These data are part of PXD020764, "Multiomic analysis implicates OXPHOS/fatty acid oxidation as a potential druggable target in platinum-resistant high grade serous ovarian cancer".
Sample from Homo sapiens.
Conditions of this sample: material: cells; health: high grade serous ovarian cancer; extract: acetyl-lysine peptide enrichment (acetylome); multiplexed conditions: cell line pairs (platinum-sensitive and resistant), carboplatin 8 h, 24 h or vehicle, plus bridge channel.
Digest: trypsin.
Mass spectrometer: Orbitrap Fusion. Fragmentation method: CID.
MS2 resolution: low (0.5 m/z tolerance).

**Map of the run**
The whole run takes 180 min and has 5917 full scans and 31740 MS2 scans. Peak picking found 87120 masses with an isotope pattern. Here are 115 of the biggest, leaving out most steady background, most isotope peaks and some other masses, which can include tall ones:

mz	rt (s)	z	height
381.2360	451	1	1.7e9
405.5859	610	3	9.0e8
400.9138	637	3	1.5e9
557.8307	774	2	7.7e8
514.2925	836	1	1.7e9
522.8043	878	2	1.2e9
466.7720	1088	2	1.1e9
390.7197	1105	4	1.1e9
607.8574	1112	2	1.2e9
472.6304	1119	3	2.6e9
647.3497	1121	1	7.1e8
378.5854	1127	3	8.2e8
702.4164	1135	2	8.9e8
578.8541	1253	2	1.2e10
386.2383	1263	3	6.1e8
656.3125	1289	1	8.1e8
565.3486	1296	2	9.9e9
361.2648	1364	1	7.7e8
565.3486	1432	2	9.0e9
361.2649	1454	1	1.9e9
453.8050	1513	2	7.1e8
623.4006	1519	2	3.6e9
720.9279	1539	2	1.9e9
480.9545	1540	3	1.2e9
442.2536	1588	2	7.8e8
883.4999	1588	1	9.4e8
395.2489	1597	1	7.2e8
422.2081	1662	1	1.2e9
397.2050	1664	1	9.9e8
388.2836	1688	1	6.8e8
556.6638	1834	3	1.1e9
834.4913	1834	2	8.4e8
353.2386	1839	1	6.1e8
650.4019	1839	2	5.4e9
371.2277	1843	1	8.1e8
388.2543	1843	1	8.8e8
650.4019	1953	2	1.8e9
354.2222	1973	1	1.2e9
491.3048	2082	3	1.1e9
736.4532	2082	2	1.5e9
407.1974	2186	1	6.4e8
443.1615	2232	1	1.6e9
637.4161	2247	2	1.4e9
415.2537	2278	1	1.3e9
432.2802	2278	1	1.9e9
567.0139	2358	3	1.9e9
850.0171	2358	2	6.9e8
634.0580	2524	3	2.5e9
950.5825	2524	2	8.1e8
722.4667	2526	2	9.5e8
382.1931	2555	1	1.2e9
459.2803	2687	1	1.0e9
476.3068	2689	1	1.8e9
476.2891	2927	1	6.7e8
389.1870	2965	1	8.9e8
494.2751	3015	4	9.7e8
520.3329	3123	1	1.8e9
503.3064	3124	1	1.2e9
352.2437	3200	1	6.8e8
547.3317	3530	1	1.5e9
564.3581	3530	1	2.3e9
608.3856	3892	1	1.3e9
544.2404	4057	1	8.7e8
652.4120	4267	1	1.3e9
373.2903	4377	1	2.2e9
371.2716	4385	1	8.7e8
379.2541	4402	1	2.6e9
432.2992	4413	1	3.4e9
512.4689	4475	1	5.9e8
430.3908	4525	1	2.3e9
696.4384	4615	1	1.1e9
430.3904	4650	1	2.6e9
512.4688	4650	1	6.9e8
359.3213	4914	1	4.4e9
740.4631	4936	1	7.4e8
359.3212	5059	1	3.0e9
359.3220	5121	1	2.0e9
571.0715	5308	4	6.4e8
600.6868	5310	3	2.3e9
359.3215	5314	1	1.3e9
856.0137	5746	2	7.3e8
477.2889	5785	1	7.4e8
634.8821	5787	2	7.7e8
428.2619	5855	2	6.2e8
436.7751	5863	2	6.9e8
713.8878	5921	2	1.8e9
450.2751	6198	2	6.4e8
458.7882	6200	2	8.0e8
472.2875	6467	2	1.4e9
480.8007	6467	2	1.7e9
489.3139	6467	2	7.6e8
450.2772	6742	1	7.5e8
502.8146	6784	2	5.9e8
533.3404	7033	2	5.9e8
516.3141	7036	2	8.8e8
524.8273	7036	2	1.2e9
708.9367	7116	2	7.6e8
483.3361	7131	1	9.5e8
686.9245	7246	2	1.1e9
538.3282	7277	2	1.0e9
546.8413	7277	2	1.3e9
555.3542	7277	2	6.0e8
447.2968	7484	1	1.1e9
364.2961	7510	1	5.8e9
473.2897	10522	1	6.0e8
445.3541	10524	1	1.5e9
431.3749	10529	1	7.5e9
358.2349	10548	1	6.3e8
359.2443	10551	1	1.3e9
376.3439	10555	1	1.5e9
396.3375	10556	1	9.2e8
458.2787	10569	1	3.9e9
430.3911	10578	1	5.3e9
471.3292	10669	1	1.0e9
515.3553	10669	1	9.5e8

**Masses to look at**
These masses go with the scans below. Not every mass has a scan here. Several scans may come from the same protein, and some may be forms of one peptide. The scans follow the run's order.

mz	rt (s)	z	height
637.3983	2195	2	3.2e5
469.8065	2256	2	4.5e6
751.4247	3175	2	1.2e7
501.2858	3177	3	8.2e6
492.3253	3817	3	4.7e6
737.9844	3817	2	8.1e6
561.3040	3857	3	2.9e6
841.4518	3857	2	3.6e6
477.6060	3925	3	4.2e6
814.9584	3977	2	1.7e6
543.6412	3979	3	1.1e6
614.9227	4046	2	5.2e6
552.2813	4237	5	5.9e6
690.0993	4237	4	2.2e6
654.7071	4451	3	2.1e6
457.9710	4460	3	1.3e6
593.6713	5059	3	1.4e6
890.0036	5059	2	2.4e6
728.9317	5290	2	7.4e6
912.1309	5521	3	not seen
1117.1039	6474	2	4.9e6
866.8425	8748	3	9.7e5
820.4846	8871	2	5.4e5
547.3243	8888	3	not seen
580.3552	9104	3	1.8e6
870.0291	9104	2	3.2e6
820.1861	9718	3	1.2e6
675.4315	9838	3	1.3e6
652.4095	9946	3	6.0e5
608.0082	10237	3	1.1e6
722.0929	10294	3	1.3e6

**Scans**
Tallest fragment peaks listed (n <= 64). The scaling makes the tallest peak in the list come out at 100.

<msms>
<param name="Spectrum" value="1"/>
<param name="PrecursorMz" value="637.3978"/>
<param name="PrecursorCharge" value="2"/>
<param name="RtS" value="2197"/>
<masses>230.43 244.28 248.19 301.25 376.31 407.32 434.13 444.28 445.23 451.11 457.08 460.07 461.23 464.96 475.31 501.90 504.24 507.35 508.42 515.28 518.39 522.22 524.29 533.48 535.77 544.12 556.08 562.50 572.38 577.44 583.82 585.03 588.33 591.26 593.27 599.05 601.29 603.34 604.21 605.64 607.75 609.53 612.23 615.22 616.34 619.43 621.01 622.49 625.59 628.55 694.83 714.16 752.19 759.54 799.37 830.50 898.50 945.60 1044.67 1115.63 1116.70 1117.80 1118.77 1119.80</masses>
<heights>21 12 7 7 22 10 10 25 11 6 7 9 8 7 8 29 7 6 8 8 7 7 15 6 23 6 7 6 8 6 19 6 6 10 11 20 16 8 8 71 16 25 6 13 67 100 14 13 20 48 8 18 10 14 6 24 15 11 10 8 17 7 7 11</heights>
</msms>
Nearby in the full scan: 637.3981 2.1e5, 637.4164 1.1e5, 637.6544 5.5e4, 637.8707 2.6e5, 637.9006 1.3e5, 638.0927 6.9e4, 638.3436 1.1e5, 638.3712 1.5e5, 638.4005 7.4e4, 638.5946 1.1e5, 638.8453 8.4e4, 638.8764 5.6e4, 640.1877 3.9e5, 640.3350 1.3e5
Peptide matches:
  [TMT6plex]-VDAGGK[Acetyl]VK[TMT6plex] - 99%
Protein: Large ribosomal subunit protein eL6 (RPL6, Q02878)
Matched peaks: 376.31: y1 +K[TMT6plex], 475.31: y2 +V, 759.54: y5 +GGK[Acetyl], 830.50: y6 +A, 945.60: y7 +D, 444.28: b2 +[TMT6plex]-VD, 515.28: b3 +A, 572.38: b4 +G, 799.37: b6 +GK[Acetyl], 898.50: b7 +V, 301.25: a1, 628.55: precursor-H2O 2+

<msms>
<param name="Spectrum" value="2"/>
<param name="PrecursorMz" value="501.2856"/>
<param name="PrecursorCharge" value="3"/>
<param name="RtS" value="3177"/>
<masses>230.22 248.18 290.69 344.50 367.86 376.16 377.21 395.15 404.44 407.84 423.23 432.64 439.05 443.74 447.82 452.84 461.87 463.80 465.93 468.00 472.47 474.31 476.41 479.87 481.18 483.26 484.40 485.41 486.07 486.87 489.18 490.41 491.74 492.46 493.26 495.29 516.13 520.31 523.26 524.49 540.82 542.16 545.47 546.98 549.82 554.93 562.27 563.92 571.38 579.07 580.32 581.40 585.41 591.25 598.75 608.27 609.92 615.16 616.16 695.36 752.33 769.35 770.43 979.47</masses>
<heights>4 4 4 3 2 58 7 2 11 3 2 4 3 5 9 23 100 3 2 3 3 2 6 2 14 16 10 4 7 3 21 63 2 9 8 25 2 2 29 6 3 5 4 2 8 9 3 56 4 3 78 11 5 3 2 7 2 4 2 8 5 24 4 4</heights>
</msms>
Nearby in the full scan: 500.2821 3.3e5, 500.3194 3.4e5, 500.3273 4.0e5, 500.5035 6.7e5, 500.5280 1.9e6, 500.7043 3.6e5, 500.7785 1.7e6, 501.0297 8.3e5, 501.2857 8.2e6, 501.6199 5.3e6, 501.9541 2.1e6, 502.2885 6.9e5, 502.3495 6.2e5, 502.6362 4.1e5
Peptide matches:
  [TMT6plex]-SSGFSGK[Acetyl]GFK[TMT6plex] - 99%
Protein: Probable ATP-dependent RNA helicase DDX46 (DDX46, Q7L014)
Matched peaks: 523.26: y2 +FK[TMT6plex], 580.32: y3 +G, 404.44: y5 2+ +GK[Acetyl], 447.82: y6 2+ +S, 549.82: y8 2+ +GF, 608.27: b4, 695.36: b5 +S, 752.33: b6 +G, 461.87: b7 2+ +K[Acetyl], 979.47: b8 +G, 490.41: b8 2+, 563.92: b9 2+ +F, 562.27: y3-H2O, 452.84: b7-H2O 2+, 481.18: b8-H2O 2+, 554.93: b9-H2O 2+, 376.16: y1 or a2, 495.29: precursor-H2O 3+, 581.40: y3 iso1

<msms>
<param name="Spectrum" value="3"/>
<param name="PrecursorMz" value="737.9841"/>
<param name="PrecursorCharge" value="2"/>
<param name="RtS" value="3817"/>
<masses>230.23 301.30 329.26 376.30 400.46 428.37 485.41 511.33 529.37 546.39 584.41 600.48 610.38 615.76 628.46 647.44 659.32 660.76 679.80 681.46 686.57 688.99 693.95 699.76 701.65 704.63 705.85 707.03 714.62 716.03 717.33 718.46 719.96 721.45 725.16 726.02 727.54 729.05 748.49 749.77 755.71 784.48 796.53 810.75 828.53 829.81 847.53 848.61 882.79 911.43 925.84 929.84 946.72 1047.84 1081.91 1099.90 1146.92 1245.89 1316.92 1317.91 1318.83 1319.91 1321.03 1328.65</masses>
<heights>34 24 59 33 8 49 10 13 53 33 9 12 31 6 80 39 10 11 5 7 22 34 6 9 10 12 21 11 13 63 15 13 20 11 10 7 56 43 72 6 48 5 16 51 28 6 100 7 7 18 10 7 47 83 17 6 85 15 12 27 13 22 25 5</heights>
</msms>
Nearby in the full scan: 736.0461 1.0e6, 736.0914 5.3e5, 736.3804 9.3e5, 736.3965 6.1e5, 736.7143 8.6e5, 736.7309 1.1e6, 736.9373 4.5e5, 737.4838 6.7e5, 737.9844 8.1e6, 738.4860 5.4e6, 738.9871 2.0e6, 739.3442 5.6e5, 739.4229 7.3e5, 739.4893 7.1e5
Peptide matches:
  [TMT6plex]-VVTVVTTK[Acetyl]K[TMT6plex] - 99%
Protein: Probable ATP-dependent RNA helicase DDX46 (DDX46, Q7L014)
Matched peaks: 376.30: y1 +K[TMT6plex], 546.39: y2 +K[Acetyl], 647.44: y3 +T, 748.49: y4 +T, 847.53: y5 +V, 946.72: y6 +V, 1047.84: y7 +T, 1146.92: y8 +V, 329.26: b1 +[TMT6plex]-V, 428.37: b2 +V, 529.37: b3 +T, 628.46: b4 +V, 727.54: b5 +V, 828.53: b6 +T, 1099.90: b8 +TK[Acetyl], 511.33: b3-H2O, 610.38: b4-H2O, 301.30: a1, 400.46: a2, 600.48: a4, 729.05: precursor-H2O 2+, 848.61: y5 iso1

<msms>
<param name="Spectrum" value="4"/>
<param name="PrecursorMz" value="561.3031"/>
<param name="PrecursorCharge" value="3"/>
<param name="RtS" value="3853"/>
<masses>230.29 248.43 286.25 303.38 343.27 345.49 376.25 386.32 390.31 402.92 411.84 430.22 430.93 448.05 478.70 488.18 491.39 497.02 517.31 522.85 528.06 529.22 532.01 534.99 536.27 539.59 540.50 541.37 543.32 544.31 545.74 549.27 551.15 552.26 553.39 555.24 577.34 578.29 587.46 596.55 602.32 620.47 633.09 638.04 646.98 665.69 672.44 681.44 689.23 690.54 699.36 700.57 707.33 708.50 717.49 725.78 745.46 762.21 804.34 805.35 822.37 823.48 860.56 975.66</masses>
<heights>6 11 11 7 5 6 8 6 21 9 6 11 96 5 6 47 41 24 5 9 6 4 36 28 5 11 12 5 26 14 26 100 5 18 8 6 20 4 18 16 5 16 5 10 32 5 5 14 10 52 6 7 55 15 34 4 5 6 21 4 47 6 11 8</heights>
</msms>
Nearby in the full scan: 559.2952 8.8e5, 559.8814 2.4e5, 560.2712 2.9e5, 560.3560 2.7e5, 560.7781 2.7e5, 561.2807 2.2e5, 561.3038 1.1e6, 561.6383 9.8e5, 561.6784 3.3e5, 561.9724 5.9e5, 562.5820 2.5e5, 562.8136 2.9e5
Peptide matches:
  [TMT6plex]-SFLLK[Acetyl]DSETSQR - 99%
Protein: Serine hydroxymethyltransferase, mitochondrial (SHMT2, P34897)
Matched peaks: 303.38: y2 +QR, 390.31: y3 +S, 491.39: y4 +T, 620.47: y5 +E, 707.33: y6 +S, 822.37: y7 +D, 411.84: y7 2+, 497.02: y8 2+ +K[Acetyl], 577.34: b3 +[TMT6plex]-SFL, 860.56: b5 +LK[Acetyl], 430.93: b5 2+, 975.66: b6 +D, 488.18: b6 2+, 532.01: b7 2+ +S, 596.55: b8 2+ +E, 646.98: b9 2+ +T, 286.25: y2-NH3, 602.32: y5-H2O, 402.92: y7-H2O 2+, 672.44: b4-H2O, 522.85: b7-H2O 2+, 587.46: b8-H2O 2+, 638.04: b9-H2O 2+, 681.44: b10-H2O 2+, 549.27: a3, 690.54: b4 or b10 2+, 578.29: b3 iso1, 708.50: y6 iso1, 823.48: y7 iso1

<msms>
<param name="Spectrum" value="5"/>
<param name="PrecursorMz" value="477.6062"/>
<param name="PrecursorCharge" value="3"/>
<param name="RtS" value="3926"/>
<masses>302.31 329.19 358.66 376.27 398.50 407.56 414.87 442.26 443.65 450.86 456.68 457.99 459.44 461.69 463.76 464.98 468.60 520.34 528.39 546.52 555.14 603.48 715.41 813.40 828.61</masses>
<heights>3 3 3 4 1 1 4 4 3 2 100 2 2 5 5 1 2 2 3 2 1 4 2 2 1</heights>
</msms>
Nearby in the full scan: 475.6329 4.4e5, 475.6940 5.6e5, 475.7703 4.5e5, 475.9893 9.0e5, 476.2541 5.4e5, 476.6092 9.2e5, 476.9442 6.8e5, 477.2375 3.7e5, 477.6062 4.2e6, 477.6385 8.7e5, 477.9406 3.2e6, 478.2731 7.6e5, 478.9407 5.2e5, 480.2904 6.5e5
Peptide matches:
  [TMT6plex]-MVAALLGGGGEAR - 75%
Protein: Growth arrest-specific protein 1 (GAS1, P54826), if the peptide is right
Matched peaks: 603.48: y7, 302.31: y7 2+, 450.86: y10 2+ +ALL, 715.41: b5, 828.61: b6 +L, 414.87: b6 2+, 443.65: b7 2+ +G, 528.39: y6-H2O

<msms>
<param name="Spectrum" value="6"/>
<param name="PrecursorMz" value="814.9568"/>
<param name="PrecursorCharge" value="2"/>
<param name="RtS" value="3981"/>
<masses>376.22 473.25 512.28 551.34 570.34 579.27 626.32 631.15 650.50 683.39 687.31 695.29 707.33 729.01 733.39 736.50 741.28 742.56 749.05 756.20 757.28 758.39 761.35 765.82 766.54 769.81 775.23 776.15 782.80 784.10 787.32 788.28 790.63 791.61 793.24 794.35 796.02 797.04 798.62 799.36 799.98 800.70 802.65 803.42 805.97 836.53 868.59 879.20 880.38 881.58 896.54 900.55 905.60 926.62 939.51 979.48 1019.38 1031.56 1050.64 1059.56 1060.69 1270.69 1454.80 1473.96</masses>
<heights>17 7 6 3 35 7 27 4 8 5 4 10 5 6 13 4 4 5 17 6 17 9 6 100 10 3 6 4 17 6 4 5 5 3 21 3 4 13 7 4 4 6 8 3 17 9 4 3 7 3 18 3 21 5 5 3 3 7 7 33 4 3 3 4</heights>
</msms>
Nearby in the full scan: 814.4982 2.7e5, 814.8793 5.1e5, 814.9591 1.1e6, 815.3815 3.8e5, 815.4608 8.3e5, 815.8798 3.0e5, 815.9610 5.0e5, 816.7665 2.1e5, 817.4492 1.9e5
Peptide matches:
  [TMT6plex]-EGYK[Acetyl]FYPPK[TMT6plex] - 99%
Protein: Bifunctional phosphoribosylaminoimidazole carboxylase/phosphoribosylaminoimidazole succinocarboxamide synthetase (PAICS, P22234)
Matched peaks: 376.22: y1 +K[TMT6plex], 473.25: y2 +P, 570.34: y3 +P, 733.39: y4 +Y, 880.38: y5 +F, 1050.64: y6 +K[Acetyl], 1270.69: y8 +GY, 579.27: b3 +[TMT6plex]-EGY, 896.54: b5 +K[Acetyl]F, 1059.56: b6 +Y, 551.34: a3, 1031.56: a6, 805.97: precursor-H2O 2+, 881.58: y5 iso1, 1060.69: b6 iso1

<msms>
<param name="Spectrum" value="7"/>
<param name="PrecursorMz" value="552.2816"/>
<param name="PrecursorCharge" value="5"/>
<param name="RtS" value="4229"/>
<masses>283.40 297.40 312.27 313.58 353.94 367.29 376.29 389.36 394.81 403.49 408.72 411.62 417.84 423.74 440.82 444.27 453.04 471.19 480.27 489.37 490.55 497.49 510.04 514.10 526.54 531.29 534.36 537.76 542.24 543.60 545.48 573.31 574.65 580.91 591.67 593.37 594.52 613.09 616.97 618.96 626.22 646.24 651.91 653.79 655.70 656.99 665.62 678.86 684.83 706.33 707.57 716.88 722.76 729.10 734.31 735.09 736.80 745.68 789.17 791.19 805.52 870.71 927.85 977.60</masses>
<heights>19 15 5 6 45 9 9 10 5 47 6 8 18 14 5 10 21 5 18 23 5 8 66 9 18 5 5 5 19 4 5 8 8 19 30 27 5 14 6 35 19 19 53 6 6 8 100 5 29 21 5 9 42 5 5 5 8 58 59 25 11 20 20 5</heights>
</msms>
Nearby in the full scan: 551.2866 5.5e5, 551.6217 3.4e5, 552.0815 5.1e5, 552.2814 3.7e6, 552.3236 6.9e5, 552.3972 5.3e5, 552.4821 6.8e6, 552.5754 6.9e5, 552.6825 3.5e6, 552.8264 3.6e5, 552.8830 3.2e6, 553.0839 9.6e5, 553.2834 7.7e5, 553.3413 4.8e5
Peptide matches:
  [TMT6plex]-HLILVVNYSC[Carbamidomethyl]PNHYEDYVHR - 99%
Protein: Probable ATP-dependent RNA helicase DDX46 (DDX46, Q7L014)
Matched peaks: 312.27: y2 +HR, 616.97: y9 2+, 665.62: y10 2+ +P, 745.68: y11 2+ +C[Carbamidomethyl], 789.17: y12 2+ +S, 526.54: y12 3+, 870.71: y13 2+ +Y, 580.91: y13 3+, 927.85: y14 2+ +N, 618.96: y14 3+, 651.91: y15 3+ +V, 367.29: b1 +[TMT6plex]-H, 480.27: b2 +L, 593.37: b3 +I, 297.40: b3 2+, 353.94: b4 2+ +L, 805.52: b5 +V, 403.49: b5 2+, 453.04: b6 2+ +V, 510.04: b7 2+ +N, 591.67: b8 2+ +Y, 594.52: b3 iso1

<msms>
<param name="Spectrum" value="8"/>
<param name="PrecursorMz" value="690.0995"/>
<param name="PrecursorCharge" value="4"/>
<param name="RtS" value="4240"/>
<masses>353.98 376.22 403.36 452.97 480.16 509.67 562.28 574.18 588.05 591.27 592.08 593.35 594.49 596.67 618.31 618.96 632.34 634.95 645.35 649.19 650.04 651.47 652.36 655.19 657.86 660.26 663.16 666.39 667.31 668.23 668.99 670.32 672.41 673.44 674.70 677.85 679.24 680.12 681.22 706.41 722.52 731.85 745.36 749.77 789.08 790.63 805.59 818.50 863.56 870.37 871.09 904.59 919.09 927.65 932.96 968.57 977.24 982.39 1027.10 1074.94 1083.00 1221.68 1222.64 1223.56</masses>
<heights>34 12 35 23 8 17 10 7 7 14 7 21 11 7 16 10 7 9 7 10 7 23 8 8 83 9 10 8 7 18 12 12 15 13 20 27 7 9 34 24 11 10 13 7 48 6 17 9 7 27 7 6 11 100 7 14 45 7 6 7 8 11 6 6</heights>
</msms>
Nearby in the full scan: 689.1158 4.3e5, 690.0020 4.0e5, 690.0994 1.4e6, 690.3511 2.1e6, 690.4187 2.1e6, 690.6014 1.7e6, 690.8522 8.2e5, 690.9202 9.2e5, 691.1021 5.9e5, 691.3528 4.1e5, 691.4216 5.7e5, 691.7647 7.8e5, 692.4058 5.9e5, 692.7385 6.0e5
Same neutral mass as scan 7, at another charge and at about the same time. The peaks in common include scan 7's b5, b5 2+, b6 2+, b8 2+, y11 2+, y12 2+, y13 2+ and y14 2+.
Peptide matches:
  [TMT6plex]-HLILVVNYSC[Carbamidomethyl]PNHYEDYVHR - 99%
Protein: Probable ATP-dependent RNA helicase DDX46 (DDX46, Q7L014)
Matched peaks: 574.18: y4, 818.50: y6 +ED, 745.36: y11 2+, 789.08: y12 2+ +S, 870.37: y13 2+ +Y, 927.65: y14 2+ +N, 977.24: y15 2+ +V, 1083.00: y17 2+ +LV, 722.52: y17 3+, 480.16: b2 +[TMT6plex]-HL, 593.35: b3 +I, 706.41: b4 +L, 353.98: b4 2+, 805.59: b5 +V, 403.36: b5 2+, 904.59: b6 +V, 452.97: b6 2+, 591.27: b8 2+ +NY, 634.95: b9 2+ +S

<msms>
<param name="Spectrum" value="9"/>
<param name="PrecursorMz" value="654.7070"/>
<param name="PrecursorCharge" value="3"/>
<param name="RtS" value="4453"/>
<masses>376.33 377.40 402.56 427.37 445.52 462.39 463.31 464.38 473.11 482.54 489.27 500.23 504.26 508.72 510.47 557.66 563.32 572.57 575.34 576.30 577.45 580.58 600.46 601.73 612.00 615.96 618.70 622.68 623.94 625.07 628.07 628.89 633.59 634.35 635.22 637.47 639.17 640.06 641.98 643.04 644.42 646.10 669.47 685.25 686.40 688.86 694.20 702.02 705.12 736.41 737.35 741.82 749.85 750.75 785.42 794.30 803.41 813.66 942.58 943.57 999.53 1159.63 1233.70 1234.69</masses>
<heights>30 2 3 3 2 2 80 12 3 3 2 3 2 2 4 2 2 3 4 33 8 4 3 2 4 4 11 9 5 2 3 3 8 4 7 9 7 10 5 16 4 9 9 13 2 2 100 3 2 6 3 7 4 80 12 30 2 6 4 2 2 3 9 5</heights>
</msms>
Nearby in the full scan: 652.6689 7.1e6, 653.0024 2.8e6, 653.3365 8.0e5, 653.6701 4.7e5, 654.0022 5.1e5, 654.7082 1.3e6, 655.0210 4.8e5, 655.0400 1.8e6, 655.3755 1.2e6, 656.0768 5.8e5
Peptide matches:
  [TMT6plex]-VGSVLQEGC[Carbamidomethyl]GK[Acetyl]ISK[TMT6plex] - 99%
Protein: Succinate dehydrogenase [ubiquinone] flavoprotein subunit, mitochondrial (SDHA, P31040)
Matched peaks: 376.33: y1 +K[TMT6plex], 463.31: y2 +S, 576.30: y3 +I, 803.41: y5 +GK[Acetyl], 575.34: y8 2+ +EGC[Carbamidomethyl], 813.66: b6, 942.58: b7 +E, 999.53: b8 +G, 1159.63: b9 +C[Carbamidomethyl], 694.20: b11 2+ +GK[Acetyl], 750.75: b12 2+ +I, 794.30: b13 2+ +S, 685.25: b5 or b11-H2O 2+, 377.40: y1 iso1, 464.38: y2 iso1, 577.45: y3 iso1, 943.57: b7 iso1

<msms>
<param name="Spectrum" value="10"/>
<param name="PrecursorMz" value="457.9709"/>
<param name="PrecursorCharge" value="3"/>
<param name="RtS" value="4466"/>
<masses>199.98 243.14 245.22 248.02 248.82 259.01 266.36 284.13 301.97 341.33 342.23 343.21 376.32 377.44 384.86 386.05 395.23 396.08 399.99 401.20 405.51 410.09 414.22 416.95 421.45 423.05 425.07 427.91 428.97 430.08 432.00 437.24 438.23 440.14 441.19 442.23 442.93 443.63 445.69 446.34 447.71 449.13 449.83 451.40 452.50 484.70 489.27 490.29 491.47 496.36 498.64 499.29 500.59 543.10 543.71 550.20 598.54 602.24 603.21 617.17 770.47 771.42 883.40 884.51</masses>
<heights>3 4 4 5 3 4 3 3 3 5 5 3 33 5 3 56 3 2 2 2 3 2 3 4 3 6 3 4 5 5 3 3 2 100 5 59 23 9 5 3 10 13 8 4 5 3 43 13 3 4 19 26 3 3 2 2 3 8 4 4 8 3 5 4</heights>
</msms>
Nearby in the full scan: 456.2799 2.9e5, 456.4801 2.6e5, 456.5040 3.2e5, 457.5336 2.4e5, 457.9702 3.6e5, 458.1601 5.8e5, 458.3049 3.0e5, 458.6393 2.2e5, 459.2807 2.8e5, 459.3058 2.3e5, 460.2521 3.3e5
Peptide matches:
  [TMT6plex]-ATSIPAILK[TMT6plex] - 50%
  [TMT6plex]-LIQADILK[TMT6plex] - 15%
Protein: Pre-mRNA-processing factor 19 (PRPF19, Q9UMS4), if the peptide is right
Matched peaks (top candidate): 376.32: y1 +K[TMT6plex], 499.29: b8 2+, 386.05: y5 2+ or b6 2+, 442.23: y6 2+ or b7 2+, 489.27: y2 or b3, 602.24: b4 or y3, 770.47: y5 or b6, 377.44: y1 iso1

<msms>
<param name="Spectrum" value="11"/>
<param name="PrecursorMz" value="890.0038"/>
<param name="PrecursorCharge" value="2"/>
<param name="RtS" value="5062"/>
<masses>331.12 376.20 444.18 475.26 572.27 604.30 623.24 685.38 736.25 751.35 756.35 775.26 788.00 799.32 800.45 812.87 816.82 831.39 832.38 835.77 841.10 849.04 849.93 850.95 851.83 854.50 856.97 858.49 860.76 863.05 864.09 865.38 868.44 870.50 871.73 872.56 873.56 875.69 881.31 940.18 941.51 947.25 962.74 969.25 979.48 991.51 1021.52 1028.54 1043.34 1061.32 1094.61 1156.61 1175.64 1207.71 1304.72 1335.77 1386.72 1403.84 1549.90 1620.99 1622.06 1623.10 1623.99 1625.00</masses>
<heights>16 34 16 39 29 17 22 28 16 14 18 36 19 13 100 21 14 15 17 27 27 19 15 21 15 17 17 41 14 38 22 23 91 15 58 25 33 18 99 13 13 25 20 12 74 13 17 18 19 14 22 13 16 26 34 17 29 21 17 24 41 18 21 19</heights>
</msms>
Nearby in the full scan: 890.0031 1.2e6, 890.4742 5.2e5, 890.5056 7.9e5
Peptide matches:
  [TMT6plex]-TLQLDNNFEVK[TMT6plex] - 99%
Protein: Pre-mRNA-processing factor 19 (PRPF19, Q9UMS4)
Matched peaks: 376.20: y1 +K[TMT6plex], 475.26: y2 +V, 604.30: y3 +E, 751.35: y4 +F, 865.38: y5 +N, 979.48: y6 +N, 1094.61: y7 +D, 1207.71: y8 +L, 1335.77: y9 +Q, 331.12: b1 +[TMT6plex]-T, 444.18: b2 +L, 572.27: b3 +Q, 685.38: b4 +L, 800.45: b5 +D, 1028.54: b7 +NN, 1175.64: b8 +F, 1304.72: b9 +E, 1386.72: b10-NH3, 881.31: precursor-H2O 2+

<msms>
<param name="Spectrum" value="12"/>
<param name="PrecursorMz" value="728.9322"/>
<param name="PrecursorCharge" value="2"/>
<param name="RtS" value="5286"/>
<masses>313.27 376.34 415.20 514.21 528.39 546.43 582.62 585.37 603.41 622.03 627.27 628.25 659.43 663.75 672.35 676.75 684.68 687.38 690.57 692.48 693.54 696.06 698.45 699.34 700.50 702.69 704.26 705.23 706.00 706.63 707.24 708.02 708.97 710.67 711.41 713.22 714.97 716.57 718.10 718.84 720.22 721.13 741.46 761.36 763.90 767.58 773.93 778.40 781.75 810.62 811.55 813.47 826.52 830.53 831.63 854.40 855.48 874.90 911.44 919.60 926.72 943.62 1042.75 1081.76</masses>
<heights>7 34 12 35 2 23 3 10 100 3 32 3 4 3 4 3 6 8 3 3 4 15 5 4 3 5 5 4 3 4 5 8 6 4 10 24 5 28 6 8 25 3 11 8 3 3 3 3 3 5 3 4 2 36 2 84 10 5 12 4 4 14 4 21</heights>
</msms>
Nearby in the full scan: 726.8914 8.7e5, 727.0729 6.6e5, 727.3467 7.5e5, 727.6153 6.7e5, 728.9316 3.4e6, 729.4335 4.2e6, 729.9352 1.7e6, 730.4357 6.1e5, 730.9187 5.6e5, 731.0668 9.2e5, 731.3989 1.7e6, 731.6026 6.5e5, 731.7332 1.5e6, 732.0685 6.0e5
Peptide matches:
  [Acetyl]-ATAEVLNIGK[Acetyl]K[TMT6plex] - 99%
Protein: Bifunctional phosphoribosylaminoimidazole carboxylase/phosphoribosylaminoimidazole succinocarboxamide synthetase (PAICS, P22234)
Matched peaks: 376.34: y1 +K[TMT6plex], 546.43: y2 +K[Acetyl], 603.41: y3 +G, 716.57: y4 +I, 830.53: y5 +N, 943.62: y6 +L, 1042.75: y7 +V, 415.20: b4, 514.21: b5 +V, 627.27: b6 +L, 741.46: b7 +N, 854.40: b8 +I, 911.44: b9 +G, 1081.76: b10 +K[Acetyl], 528.39: y2-H2O, 585.37: y3-H2O, 698.45: y4-H2O, 813.47: y5-NH3, 826.52: a8, 720.22: precursor-H2O 2+, 628.25: b6 iso1, 831.63: y5 iso1, 855.48: b8 iso1

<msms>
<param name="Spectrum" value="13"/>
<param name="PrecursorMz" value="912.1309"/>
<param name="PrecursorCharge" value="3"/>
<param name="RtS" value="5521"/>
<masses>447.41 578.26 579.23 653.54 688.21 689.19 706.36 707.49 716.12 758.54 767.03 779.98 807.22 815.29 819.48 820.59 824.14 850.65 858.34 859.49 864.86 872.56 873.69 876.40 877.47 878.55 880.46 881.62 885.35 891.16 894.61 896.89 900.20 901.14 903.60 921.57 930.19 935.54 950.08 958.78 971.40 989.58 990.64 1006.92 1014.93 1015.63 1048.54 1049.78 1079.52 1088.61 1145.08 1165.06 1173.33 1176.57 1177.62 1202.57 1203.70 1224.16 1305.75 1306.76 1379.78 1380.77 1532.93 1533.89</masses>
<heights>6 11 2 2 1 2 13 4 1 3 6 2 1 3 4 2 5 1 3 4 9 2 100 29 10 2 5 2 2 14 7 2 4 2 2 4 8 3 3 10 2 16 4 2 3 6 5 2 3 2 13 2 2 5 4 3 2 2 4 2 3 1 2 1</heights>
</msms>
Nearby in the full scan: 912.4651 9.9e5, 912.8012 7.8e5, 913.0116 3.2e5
Peptide matches:
  [TMT6plex]-NFSDNQLQEGK[Acetyl]NVIGLQMGTNR - 99%
Protein: Transgelin-2 (TAGLN2, P37802)
Matched peaks: 578.26: y5, 706.36: y6 +Q, 819.48: y7 +L, 876.40: y8 +G, 989.58: y9 +I, 1088.61: y10 +V, 1202.57: y11 +N, 779.98: y14 2+ +EGK[Acetyl], 935.54: b6, 1048.54: b7 +L, 1176.57: b8 +Q, 1305.75: b9 +E, 767.03: b11 2+ +GK[Acetyl], 824.14: b12 2+ +N, 873.69: b13 2+ +V, 930.19: b14 2+ +I, 958.78: b15 2+ +G, 1145.08: b18 2+ +LQM, 1173.33: b19 2+ +G, 859.49: y8-NH3, 864.86: b13-H2O 2+ or b13-NH3 2+, 579.23: y5 iso1, 707.49: y6 iso1, 820.59: y7 iso1, 877.47: y8 iso1, 990.64: y9 iso1, 1177.62: b8 iso1, 1203.70: y11 iso1, 1306.76: b9 iso1

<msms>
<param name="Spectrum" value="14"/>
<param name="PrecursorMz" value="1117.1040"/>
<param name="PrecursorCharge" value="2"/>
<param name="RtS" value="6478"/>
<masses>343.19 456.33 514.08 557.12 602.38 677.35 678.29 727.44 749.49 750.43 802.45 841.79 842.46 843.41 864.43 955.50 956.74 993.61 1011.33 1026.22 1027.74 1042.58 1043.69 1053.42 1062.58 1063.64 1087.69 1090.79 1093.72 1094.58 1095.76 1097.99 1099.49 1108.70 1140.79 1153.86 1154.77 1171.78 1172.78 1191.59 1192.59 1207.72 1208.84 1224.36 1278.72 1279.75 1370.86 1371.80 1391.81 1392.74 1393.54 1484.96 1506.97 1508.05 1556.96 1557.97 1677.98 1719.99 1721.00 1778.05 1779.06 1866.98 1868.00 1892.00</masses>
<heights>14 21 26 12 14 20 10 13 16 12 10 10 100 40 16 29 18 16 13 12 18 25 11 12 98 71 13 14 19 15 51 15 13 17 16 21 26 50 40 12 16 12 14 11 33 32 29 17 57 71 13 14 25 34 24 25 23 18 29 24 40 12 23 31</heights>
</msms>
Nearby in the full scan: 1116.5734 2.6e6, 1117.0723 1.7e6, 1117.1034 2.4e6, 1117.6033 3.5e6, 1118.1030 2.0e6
Peptide matches:
  [TMT6plex]-LITK[Acetyl]DLSEPYSIYTYR - 99%
Protein: N-alpha-acetyltransferase 30 (NAA30, Q147X3)
Matched peaks: 602.38: y4, 802.45: y6 +SI, 1062.58: y8 +PY, 1191.59: y9 +E, 1278.72: y10 +S, 1391.81: y11 +L, 1506.97: y12 +D, 343.19: b1 +[TMT6plex]-L, 456.33: b2 +I, 727.44: b4 +TK[Acetyl], 842.46: b5 +D, 955.50: b6 +L, 1042.58: b7 +S, 1171.78: b8 +E, 1153.86: b8-H2O, 1154.77: b8-NH3, 1778.05: y14 or b13-NH3, 843.41: b5 iso1, 1043.69: b7 iso1, 1063.64: y8 iso1, 1172.78: b8 iso1, 1279.75: y10 iso1

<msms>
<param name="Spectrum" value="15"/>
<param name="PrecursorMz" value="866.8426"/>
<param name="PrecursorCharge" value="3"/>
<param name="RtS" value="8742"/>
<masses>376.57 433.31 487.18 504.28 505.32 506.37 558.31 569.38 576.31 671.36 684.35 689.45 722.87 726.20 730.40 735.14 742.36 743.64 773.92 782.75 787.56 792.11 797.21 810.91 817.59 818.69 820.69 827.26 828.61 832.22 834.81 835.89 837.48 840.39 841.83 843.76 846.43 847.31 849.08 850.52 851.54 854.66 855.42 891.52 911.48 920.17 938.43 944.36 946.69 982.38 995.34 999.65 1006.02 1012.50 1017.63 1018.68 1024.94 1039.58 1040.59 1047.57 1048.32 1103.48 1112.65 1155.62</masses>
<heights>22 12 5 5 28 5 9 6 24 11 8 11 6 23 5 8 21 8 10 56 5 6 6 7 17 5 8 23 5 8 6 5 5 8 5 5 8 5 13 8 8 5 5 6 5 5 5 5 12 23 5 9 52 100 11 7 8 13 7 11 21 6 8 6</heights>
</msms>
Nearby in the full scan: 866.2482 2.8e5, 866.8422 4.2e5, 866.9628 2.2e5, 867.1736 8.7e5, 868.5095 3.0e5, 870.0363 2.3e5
Peptide matches:
  [TMT6plex]-GGTILAPTVSAK[Acetyl]TIAEQLAEK[TMT6plex] - 99%
Protein: Probable ATP-dependent RNA helicase DDX46 (DDX46, Q7L014)
Matched peaks: 505.32: y2 +EK[TMT6plex], 576.31: y3 +A, 689.45: y4 +L, 817.59: y5 +Q, 1017.63: y7 +AE, 558.31: b4, 671.36: b5 +L, 742.36: b6 +A, 1039.58: b9 +PTV, 735.14: b13 2+, 827.26: b15 2+ +IA, 891.52: b16 2+ +E, 1012.50: b18 2+ +QL, 1047.57: b19 2+ +A, 999.65: y7-H2O, 726.20: b13-H2O 2+, 782.75: b14-H2O 2+, 946.69: y6 or b17-H2O 2+, 506.37: y2 iso1, 818.69: y5 iso1, 1018.68: y7 iso1, 1040.59: b9 iso1

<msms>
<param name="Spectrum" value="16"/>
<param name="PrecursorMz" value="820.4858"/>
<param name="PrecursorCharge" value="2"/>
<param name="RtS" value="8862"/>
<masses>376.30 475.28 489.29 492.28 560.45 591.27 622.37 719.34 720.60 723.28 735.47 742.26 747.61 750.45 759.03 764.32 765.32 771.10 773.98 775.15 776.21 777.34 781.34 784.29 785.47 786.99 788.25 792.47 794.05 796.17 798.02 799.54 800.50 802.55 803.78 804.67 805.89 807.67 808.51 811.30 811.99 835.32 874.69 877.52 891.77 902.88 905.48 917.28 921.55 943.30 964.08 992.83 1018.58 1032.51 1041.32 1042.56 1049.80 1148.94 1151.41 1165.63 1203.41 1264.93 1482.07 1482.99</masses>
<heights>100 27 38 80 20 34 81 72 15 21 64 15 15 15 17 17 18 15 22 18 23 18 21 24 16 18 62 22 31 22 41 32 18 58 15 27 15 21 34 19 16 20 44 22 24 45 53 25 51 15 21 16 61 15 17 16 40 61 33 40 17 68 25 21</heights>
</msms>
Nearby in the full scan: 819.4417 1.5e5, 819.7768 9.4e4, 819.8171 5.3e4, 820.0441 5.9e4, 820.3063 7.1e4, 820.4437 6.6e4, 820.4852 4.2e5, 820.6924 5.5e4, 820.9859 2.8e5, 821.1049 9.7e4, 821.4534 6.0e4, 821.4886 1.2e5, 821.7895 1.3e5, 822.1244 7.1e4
Peptide matches:
  [TMT6plex]-FDVQWIFVK[TMT6plex] - 99%
Protein: YTH domain-containing family protein 1 (YTHDF1, Q9BYJ9)
Matched peaks: 376.30: y1 +K[TMT6plex], 475.28: y2 +V, 622.37: y3 +F, 735.47: y4 +I, 921.55: y5 +W, 1049.80: y6 +Q, 492.28: b2 +[TMT6plex]-FD, 591.27: b3 +V, 719.34: b4 +Q, 905.48: b5 +W, 1018.58: b6 +I, 1165.63: b7 +F, 877.52: a5, 811.30: precursor-H2O 2+

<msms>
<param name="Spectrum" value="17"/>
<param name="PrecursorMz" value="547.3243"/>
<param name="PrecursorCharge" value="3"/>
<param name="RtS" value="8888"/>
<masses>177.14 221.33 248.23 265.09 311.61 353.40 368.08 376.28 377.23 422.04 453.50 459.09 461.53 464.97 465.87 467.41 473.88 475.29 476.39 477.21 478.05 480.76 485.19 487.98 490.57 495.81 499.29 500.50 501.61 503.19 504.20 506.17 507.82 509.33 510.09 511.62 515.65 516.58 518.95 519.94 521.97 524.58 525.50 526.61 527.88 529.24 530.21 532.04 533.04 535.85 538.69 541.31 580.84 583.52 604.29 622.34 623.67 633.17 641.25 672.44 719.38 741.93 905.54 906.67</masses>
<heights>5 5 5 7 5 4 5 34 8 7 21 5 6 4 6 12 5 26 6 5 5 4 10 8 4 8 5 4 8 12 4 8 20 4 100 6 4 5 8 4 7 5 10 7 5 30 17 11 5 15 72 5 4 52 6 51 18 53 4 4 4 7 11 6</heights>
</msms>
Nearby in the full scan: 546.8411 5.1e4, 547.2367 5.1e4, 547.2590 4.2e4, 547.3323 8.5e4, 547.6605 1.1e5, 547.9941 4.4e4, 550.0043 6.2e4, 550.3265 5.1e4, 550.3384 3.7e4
Same neutral mass as scan 16, in a different charge state and at about the same time. Recurring here: that scan's b4, b5, y1, y2 and y3.
Peptide matches:
  [TMT6plex]-FDVQWIFVK[TMT6plex] - 99%
Protein: YTH domain-containing family protein 1 (YTHDF1, Q9BYJ9)
Matched peaks: 376.28: y1 +K[TMT6plex], 475.29: y2 +V, 622.34: y3 +F, 525.50: y6 2+ +QWI, 719.38: b4, 905.54: b5 +W, 453.50: b5 2+, 510.09: b6 2+ +I, 583.52: b7 2+ +F, 633.17: b8 2+ +V, 476.39: y2 iso1, 906.67: b5 iso1

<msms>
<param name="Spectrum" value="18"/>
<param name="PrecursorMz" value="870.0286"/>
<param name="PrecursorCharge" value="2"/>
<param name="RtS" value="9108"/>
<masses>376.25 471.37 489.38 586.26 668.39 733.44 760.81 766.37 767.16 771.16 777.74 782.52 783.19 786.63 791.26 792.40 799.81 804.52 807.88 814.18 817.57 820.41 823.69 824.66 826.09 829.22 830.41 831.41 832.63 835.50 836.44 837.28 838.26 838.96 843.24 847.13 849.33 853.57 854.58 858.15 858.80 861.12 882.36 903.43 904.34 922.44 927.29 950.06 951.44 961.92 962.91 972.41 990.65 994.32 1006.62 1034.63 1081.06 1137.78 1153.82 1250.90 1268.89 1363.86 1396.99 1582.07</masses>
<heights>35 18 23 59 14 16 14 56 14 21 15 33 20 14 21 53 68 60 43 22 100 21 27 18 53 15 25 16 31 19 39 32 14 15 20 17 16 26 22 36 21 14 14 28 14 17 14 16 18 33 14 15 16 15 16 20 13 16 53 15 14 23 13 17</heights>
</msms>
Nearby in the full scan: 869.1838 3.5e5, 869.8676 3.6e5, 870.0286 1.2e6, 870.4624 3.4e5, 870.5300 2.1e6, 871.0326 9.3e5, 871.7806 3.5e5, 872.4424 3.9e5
Peptide matches:
  [TMT6plex]-LQDFK[Acetyl]SFLLK[TMT6plex] - 99%
Protein: Serine hydroxymethyltransferase, mitochondrial (SHMT2, P34897)
Matched peaks: 376.25: y1 +K[TMT6plex], 489.38: y2 +L, 836.44: y5 +SFL, 1006.62: y6 +K[Acetyl], 1153.82: y7 +F, 1268.89: y8 +D, 1396.99: y9 +Q, 586.26: b3 +[TMT6plex]-LQD, 733.44: b4 +F, 903.43: b5 +K[Acetyl], 990.65: b6 +S, 1137.78: b7 +F, 1363.86: b9 +LL, 972.41: b6-H2O, 471.37: b2 or y2-H2O, 861.12: precursor-H2O 2+, 904.34: b5 iso1

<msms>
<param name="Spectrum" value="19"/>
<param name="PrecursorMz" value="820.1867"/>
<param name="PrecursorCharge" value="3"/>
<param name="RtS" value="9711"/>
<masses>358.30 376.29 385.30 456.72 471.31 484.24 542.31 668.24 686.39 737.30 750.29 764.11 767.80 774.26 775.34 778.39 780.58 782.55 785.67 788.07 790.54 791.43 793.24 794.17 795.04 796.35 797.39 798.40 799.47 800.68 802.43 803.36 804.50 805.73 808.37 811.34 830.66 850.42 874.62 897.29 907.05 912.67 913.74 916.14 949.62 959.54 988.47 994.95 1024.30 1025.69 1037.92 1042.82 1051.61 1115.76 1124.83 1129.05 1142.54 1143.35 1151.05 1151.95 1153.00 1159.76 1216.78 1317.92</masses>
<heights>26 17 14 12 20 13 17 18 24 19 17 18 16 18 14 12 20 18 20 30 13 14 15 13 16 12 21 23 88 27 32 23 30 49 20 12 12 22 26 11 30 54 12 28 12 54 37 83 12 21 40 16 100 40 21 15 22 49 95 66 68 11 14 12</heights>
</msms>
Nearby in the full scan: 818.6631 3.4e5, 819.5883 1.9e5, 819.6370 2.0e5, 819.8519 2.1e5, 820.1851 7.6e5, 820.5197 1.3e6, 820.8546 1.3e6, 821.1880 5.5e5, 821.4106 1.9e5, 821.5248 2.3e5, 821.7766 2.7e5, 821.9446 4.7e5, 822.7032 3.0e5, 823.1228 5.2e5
Peptide matches:
  [TMT6plex]-QLASGLLLVTGPLVLNRVPLR - 99%
Protein: Large ribosomal subunit protein eL6 (RPL6, Q02878)
Matched peaks: 385.30: y3 +PLR, 484.24: y4 +V, 774.26: y14 2+, 830.66: y15 2+ +L, 959.54: y18 2+ +SGL, 994.95: y19 2+ +A, 1051.61: y20 2+ +L, 358.30: b1 +[TMT6plex]-Q, 471.31: b2 +L, 542.31: b3 +A, 686.39: b5 +SG, 799.47: b6 +L, 912.67: b7 +L, 1025.69: b8 +L, 1124.83: b9 +V, 988.47: b17 2+, 1037.92: b18 2+ +V, 949.62: y8-NH3, 782.55: b6-NH3, 913.74: b7 iso1

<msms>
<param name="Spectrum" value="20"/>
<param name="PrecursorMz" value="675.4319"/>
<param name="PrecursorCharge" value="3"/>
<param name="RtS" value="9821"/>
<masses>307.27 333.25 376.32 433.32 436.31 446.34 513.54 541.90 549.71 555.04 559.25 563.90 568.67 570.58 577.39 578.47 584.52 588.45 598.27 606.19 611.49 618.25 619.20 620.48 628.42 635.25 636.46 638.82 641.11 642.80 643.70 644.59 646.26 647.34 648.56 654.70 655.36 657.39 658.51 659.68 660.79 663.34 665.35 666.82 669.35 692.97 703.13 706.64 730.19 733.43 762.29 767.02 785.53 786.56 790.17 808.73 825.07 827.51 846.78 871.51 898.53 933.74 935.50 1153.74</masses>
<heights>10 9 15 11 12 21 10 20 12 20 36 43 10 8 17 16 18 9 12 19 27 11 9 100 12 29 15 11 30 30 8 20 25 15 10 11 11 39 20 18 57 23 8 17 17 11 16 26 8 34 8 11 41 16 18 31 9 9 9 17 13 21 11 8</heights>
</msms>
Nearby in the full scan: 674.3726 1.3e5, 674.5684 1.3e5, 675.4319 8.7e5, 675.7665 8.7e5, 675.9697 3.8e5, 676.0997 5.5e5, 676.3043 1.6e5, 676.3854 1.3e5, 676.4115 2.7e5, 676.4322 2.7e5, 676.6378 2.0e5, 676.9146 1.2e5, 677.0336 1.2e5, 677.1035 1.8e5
Peptide matches:
  [TMT6plex]-LRASITPGTILIILTGR - 99%
Protein: Large ribosomal subunit protein eL6 (RPL6, Q02878)
Matched peaks: 333.25: y3 +TGR, 446.34: y4 +L, 559.25: y5 +I, 785.53: y7 +LI, 898.53: y8 +I, 1153.74: y11 +PGT, 577.39: y11 2+, 657.39: b4, 871.51: b6 +IT, 436.31: b6 2+, 513.54: b8 2+ +PG, 563.90: b9 2+ +T, 620.48: b10 2+ +I, 733.43: b12 2+ +LI, 790.17: b13 2+ +I, 846.78: b14 2+ +L, 655.36: y6-NH3, 658.51: b4 iso1, 786.56: y7 iso1

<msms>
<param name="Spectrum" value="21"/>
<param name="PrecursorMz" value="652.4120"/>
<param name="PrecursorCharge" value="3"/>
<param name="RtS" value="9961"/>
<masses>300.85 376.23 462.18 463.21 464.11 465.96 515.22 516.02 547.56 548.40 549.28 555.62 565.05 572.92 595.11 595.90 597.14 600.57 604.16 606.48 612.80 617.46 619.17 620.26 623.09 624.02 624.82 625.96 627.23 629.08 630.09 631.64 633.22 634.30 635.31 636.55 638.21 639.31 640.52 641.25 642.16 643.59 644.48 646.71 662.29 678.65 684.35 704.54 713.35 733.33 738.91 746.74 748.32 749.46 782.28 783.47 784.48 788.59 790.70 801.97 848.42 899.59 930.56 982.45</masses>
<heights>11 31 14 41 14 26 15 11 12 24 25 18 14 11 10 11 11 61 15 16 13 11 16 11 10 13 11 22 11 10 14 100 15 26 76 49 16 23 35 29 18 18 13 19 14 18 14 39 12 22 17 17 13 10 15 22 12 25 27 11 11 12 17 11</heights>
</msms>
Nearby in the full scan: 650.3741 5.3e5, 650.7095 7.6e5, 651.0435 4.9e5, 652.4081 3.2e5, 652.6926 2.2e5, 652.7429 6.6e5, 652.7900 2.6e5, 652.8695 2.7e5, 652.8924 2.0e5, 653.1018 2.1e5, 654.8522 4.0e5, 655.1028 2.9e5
Peptide matches:
  [TMT6plex]-IDLIVFVVNLHSK[TMT6plex] - 90%
Protein: Centromere protein M (CENPM, Q9NSP4)
Matched peaks: 376.23: y1 +K[TMT6plex], 463.21: y2 +S, 600.57: y3 +H, 713.35: y4 +L, 684.35: b4, 783.47: b5 +V, 930.56: b6 +F, 465.96: b6 2+, 515.22: b7 2+ +V, 565.05: b8 2+ +V, 678.65: b10 2+ +NL, 790.70: b12 2+ +HS, 646.71: precursor-H2O 3+, 464.11: y2 iso1, 784.48: b5 iso1

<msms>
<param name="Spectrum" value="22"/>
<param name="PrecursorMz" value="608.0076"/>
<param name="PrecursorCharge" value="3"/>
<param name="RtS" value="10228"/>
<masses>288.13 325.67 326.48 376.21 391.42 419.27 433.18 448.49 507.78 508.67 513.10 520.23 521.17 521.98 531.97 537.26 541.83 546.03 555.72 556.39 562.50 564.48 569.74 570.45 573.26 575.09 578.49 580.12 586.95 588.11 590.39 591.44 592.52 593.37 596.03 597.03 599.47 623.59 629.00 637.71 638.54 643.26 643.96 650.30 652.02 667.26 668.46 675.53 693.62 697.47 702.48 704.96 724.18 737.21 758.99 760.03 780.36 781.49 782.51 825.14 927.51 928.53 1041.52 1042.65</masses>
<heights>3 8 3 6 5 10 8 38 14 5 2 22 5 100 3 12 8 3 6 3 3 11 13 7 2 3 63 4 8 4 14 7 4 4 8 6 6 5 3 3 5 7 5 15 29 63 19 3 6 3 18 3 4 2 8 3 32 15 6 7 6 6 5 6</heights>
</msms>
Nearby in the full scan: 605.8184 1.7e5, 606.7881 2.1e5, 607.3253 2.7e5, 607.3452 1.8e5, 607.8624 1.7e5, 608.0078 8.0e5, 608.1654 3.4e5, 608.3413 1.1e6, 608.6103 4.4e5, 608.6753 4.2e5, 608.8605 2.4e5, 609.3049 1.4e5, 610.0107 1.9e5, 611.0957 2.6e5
Peptide matches:
  [TMT6plex]-HAVLMNFLFTMLR - 99%
Protein: Coatomer subunit gamma-1 (COPG1, Q9Y678)
Matched peaks: 288.13: y2 +LR, 419.27: y3 +M, 520.23: y4 +T, 667.26: y5 +F, 780.36: y6 +L, 927.51: y7 +F, 1041.52: y8 +N, 537.26: b3 +[TMT6plex]-HAV, 448.49: b6 2+ +LMN, 1042.65: b7 +F, 521.98: b7 2+, 578.49: b8 2+ +L, 652.02: b9 2+ +F, 702.48: b10 2+ +T, 569.74: b8-NH3 2+ or b8-H2O 2+, 650.30: b4 or y5-NH3

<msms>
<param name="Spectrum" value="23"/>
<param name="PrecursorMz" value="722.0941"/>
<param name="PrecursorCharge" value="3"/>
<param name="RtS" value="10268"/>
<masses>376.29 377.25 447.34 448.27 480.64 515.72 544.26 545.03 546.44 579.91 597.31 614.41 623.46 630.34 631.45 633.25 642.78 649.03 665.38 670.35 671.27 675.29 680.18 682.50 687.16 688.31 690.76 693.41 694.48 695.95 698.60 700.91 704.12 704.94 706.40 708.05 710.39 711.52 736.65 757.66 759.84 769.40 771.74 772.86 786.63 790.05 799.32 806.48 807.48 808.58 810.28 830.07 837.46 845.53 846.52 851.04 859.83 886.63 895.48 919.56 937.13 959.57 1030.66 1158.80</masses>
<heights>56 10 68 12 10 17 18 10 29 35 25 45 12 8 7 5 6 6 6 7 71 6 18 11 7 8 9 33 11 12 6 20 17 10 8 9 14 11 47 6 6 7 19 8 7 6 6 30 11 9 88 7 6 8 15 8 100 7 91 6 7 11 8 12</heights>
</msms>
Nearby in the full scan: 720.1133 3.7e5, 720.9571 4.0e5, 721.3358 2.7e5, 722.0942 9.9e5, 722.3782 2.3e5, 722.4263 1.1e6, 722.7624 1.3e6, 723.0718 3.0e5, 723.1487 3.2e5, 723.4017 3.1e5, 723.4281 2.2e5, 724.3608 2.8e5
Peptide matches:
  [TMT6plex]-FMPAGLIAGASLLM[Oxidation]VAK[TMT6plex] - 99%
Protein: Transmembrane protein 14C (TMEM14C, Q9P0S9)
Matched peaks: 376.29: y1 +K[TMT6plex], 447.34: y2 +A, 546.44: y3 +V, 693.41: y4 +M[Oxidation], 806.48: y5 +L, 919.56: y6 +L, 846.52: b6, 959.57: b7 +I, 1030.66: b8 +A, 515.72: b8 2+, 544.26: b9 2+ +G, 1158.80: b10 +A, 579.91: b10 2+, 623.46: b11 2+ +S, 680.18: b12 2+ +L, 736.65: b13 2+ +L, 810.28: b14 2+ +M[Oxidation], 859.83: b15 2+ +V, 895.48: b16 2+ +A, 614.41: b11-H2O 2+, 448.27: y2 iso1, 694.48: y4 iso1, 807.48: y5 iso1

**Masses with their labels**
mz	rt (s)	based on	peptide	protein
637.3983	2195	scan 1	[TMT6plex]-VDAGGK[Acetyl]VK[TMT6plex]	RPL6
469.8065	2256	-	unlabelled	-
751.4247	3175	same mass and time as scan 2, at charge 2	[TMT6plex]-SSGFSGK[Acetyl]GFK[TMT6plex]	DDX46
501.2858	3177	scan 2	[TMT6plex]-SSGFSGK[Acetyl]GFK[TMT6plex]	DDX46
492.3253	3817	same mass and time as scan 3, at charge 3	[TMT6plex]-VVTVVTTK[Acetyl]K[TMT6plex]	DDX46
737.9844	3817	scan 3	[TMT6plex]-VVTVVTTK[Acetyl]K[TMT6plex]	DDX46
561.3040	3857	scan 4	[TMT6plex]-SFLLK[Acetyl]DSETSQR	SHMT2
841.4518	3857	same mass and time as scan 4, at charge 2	[TMT6plex]-SFLLK[Acetyl]DSETSQR	SHMT2
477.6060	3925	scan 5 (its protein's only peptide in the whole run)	[TMT6plex]-MVAALLGGGGEAR (uncertain)	GAS1, if the peptide is right (rests on one peptide)
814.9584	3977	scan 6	[TMT6plex]-EGYK[Acetyl]FYPPK[TMT6plex]	PAICS
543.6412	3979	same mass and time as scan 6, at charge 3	[TMT6plex]-EGYK[Acetyl]FYPPK[TMT6plex]	PAICS
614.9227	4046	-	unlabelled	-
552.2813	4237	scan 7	[TMT6plex]-HLILVVNYSC[Carbamidomethyl]PNHYEDYVHR	DDX46
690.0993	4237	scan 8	[TMT6plex]-HLILVVNYSC[Carbamidomethyl]PNHYEDYVHR	DDX46
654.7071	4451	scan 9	[TMT6plex]-VGSVLQEGC[Carbamidomethyl]GK[Acetyl]ISK[TMT6plex]	SDHA
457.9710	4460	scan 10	[TMT6plex]-ATSIPAILK[TMT6plex] (uncertain)	PRPF19, if the peptide is right
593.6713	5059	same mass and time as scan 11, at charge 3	[TMT6plex]-TLQLDNNFEVK[TMT6plex]	PRPF19
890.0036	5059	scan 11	[TMT6plex]-TLQLDNNFEVK[TMT6plex]	PRPF19
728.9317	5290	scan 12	[Acetyl]-ATAEVLNIGK[Acetyl]K[TMT6plex]	PAICS
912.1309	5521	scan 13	[TMT6plex]-NFSDNQLQEGK[Acetyl]NVIGLQMGTNR	TAGLN2
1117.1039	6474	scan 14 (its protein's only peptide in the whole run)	[TMT6plex]-LITK[Acetyl]DLSEPYSIYTYR	NAA30 (rests on one peptide)
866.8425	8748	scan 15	[TMT6plex]-GGTILAPTVSAK[Acetyl]TIAEQLAEK[TMT6plex]	DDX46
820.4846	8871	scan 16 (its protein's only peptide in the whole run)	[TMT6plex]-FDVQWIFVK[TMT6plex]	YTHDF1 (rests on one peptide)
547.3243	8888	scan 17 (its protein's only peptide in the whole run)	[TMT6plex]-FDVQWIFVK[TMT6plex]	YTHDF1 (rests on one peptide)
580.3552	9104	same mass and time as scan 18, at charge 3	[TMT6plex]-LQDFK[Acetyl]SFLLK[TMT6plex]	SHMT2
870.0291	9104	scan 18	[TMT6plex]-LQDFK[Acetyl]SFLLK[TMT6plex]	SHMT2
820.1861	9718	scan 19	[TMT6plex]-QLASGLLLVTGPLVLNRVPLR	RPL6
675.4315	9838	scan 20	[TMT6plex]-LRASITPGTILIILTGR	RPL6
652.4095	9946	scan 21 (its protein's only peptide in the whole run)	[TMT6plex]-IDLIVFVVNLHSK[TMT6plex]	CENPM (rests on one peptide)
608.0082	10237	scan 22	[TMT6plex]-HAVLMNFLFTMLR	COPG1
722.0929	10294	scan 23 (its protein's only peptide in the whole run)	[TMT6plex]-FMPAGLIAGASLLM[Oxidation]VAK[TMT6plex]	TMEM14C (rests on one peptide)

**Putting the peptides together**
- Scans 1, 19 and 20: 3 peptides of Large ribosomal subunit protein eL6 (RPL6, Q02878). These scans cover residues 21-28, 140-156 and 167-187 of its 288 residues.
- Scans 2, 3, 7, 8 and 15: 4 peptides of Probable ATP-dependent RNA helicase DDX46 (DDX46, Q7L014). These scans cover residues 264-272, 687-706, 770-779 and 883-903 of its 1031 residues.
- Scans 4 and 18: 2 peptides of Serine hydroxymethyltransferase, mitochondrial (SHMT2, P34897). These scans cover residues 465-481 of its 504 residues.
- Scans 6 and 12: 2 peptides of Bifunctional phosphoribosylaminoimidazole carboxylase/phosphoribosylaminoimidazole succinocarboxamide synthetase (PAICS, P22234). These scans cover residues 2-12 and 117-125 of its 425 residues.